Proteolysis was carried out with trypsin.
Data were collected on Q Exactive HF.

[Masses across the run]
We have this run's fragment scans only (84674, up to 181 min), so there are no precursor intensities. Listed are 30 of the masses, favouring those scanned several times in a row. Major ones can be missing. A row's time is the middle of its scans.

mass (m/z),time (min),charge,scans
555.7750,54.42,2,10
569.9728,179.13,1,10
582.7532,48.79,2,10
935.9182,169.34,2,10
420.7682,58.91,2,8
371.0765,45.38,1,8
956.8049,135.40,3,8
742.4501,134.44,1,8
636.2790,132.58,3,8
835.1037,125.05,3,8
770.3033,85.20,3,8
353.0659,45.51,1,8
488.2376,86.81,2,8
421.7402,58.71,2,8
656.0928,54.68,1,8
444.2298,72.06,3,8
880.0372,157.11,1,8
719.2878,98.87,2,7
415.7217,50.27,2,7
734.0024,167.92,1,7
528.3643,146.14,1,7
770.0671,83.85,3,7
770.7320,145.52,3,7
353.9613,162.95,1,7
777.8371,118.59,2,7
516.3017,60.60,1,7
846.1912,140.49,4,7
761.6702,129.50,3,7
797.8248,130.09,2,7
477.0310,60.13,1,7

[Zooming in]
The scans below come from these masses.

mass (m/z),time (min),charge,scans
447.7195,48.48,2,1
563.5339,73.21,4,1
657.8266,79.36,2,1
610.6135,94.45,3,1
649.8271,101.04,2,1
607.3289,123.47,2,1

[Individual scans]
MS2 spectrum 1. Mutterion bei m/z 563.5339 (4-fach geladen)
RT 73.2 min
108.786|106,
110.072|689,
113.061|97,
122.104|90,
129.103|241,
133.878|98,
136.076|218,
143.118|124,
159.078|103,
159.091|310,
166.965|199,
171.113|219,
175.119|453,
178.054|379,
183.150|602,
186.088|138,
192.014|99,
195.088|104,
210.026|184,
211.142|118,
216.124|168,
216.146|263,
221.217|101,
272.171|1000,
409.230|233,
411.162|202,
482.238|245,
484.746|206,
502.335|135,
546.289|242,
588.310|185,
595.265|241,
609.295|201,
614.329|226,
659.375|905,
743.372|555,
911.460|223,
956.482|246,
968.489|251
Peak annotations: 175.119 y1 +R; 272.171 y2 +P; 409.230 y3 +H; 546.289 y4 +H; 659.375 y5 +I; 911.460 y7 +HD; 968.489 y8 +G; 484.746 y8²⁺; 186.088 b2 +QG; 143.118 int LG-CO; 159.078 int SA; 171.113 int LG; 195.088 int GH; 110.072 Imm-H; 159.091 Imm-W
Ranked matches: {"QGWSATPIANGSLGHDIHHPR": "90%"}

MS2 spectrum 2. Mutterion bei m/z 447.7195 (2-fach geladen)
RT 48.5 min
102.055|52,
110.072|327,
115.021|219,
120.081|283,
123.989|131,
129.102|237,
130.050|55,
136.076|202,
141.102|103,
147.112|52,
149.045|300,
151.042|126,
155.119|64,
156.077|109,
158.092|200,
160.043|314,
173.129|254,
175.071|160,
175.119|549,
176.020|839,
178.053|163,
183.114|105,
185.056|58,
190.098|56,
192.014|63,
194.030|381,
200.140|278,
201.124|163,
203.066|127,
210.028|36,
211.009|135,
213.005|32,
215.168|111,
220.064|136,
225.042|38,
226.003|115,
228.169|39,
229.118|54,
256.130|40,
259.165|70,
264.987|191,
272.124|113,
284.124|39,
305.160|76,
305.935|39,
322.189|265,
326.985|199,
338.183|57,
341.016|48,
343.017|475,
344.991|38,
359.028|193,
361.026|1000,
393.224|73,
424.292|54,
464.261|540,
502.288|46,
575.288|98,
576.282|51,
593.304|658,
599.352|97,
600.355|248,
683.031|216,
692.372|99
Peak annotations: 175.119 y1 +R; 322.189 y2 +F; 393.224 y3 +A; 464.261 y4 +A; 593.304 y5 +E; 692.372 y6 +V; 203.066 b2 +DS; 158.092 y1-NH3; 305.160 y2-NH3; 575.288 y5-H2O; 576.282 y5-NH3; 185.056 b2-H2O; 284.124 b3-H2O; 175.071 a2; 272.124 int EAA; 102.055 Imm-E; 120.081 Imm-F
Ranked matches: {"DSVEAAFR": "99%"}

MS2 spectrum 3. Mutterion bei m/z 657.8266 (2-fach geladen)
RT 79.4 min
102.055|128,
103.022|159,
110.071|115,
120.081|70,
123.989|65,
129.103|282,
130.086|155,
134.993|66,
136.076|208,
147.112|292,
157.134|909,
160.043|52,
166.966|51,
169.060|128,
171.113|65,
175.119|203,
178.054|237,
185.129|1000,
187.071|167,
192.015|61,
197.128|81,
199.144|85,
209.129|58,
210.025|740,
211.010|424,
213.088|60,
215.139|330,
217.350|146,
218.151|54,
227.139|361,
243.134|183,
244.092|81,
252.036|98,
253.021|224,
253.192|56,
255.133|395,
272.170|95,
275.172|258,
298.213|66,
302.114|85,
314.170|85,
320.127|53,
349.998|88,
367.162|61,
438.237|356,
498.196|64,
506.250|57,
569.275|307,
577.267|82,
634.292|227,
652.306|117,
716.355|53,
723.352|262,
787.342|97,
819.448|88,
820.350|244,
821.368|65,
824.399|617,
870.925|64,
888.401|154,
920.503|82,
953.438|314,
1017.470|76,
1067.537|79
Peak annotations: 147.112 y1 +K; 218.151 y2 +A; 275.172 y3 +G; 438.237 y4 +Y; 569.275 y5 +M; 787.342 y7 +AM(ox); 888.401 y8 +T; 185.129 b2 +LA; 298.213 b3 +L; 129.103 y1-H2O; 130.086 y1-NH3; 723.352 y7-CH4SO; 824.399 y8-CH4SO; 953.438 y9-CH4SO; 157.134 a2; 314.170 int ALE; 320.127 int TAM(ox); 102.055 Imm-E; 136.076 Imm-Y
Ranked matches: {"LALETAM(ox)MYGAK": "98%"}

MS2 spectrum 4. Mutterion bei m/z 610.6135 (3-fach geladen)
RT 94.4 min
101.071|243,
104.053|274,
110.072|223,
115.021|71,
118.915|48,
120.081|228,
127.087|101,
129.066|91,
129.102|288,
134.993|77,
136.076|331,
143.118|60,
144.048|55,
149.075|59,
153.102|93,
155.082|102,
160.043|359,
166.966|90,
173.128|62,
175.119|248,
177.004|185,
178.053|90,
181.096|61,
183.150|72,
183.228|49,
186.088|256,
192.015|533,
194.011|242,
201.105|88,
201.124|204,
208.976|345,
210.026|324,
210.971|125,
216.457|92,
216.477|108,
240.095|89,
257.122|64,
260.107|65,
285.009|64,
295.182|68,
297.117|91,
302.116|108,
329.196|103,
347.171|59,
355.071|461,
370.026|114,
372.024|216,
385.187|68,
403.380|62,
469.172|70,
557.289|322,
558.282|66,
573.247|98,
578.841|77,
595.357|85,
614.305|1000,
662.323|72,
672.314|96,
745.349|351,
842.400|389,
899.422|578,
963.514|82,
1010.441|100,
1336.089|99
Peak annotations: 175.119 y1 +R; 329.196 y3 +GP; 557.289 y5 +PM; 614.305 y6 +G; 745.349 y7 +M; 842.400 y8 +P; 899.422 y9 +G; 129.066 b2 +AG; 186.088 b3 +G; 257.122 b4 +A; 385.187 b5 +Q; 573.247 b7 +MG; 672.314 b8 +V; 1010.441 y10-NH3; 101.071 a2; 104.053 Imm-M
Ranked matches: {"AGGAQMGVMQGPMGPMGPR": "99%"}

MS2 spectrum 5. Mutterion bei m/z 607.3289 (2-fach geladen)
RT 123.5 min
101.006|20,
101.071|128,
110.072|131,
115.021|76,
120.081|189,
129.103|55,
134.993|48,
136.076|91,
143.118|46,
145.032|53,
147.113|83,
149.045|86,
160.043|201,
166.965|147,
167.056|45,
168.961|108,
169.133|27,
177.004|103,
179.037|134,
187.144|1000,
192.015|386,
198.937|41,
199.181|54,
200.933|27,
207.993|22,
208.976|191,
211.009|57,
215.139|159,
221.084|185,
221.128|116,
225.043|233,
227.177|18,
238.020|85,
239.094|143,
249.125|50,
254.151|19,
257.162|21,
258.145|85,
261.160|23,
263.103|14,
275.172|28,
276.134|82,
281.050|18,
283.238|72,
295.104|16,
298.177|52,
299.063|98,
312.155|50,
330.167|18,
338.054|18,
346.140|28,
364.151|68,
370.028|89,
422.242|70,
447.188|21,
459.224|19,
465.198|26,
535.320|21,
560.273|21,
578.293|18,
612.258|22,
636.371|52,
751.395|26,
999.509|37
Peak annotations: 147.113 y1 +K; 275.172 y2 +Q; 422.242 y3 +F; 535.320 y4 +L; 636.371 y5 +T; 751.395 y6 +D; 999.509 y8 +TF; 215.139 b2 +TI; 578.293 b5 +TFD; 129.103 y1-H2O; 257.162 y2-H2O; 258.145 y2-NH3; 298.177 b3-H2O; 560.273 b5-H2O; 187.144 a2; 312.155 int DTL-H2O; 330.167 int DTL; 346.140 int TFD-H2O; 364.151 int TFD; 465.198 int TFDT; 101.071 Imm-Q; 120.081 Imm-F
Ranked matches: {"TITFDTLFQK": "99%"}

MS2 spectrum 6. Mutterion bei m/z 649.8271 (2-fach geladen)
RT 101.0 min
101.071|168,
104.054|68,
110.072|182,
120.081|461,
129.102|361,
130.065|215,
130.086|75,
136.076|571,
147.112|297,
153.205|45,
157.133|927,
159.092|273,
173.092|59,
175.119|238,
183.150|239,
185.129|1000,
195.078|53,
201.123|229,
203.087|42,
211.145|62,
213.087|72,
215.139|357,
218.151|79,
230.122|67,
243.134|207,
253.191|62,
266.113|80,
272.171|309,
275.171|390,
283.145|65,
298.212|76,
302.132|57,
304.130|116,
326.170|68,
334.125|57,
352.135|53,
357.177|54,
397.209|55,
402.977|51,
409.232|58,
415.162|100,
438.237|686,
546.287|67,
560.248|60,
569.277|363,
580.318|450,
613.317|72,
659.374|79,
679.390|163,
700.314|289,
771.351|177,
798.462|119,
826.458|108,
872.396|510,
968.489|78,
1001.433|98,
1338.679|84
Against scan 3, the neutral mass is about 16.00 Da lighter. Shared peaks include scan 3's b2, b3, y1, y2, y3, y4 and y5. Shifted by that mass: that scan's y7 to 771.351, y8 to 872.396.
Peak annotations: 147.112 y1 +K; 218.151 y2 +A; 275.171 y3 +G; 438.237 y4 +Y; 569.277 y5 +M; 700.314 y6 +M; 771.351 y7 +A; 872.396 y8 +T; 1001.433 y9 +E; 185.129 b2 +LA; 298.212 b3 +L; 129.102 y1-H2O; 130.086 y1-NH3; 201.123 y2-NH3; 157.133 a2; 173.092 int TA; 203.087 int AM; 215.139 int LE-CO; 243.134 int LE; 302.132 int ETA; 304.130 int TAM; 334.125 int AMM; 104.054 Imm-M; 136.076 Imm-Y
Ranked matches: {"LALETAMMYGAK": "99%"}

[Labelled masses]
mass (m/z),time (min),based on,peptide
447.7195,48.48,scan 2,DSVEAAFR
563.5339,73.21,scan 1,QGWSATPIANGSLGHDIHHPR
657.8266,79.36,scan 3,LALETAM(ox)MYGAK
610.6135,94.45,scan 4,AGGAQMGVMQGPMGPMGPR
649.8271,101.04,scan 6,LALETAMMYGAK
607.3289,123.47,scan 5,TITFDTLFQK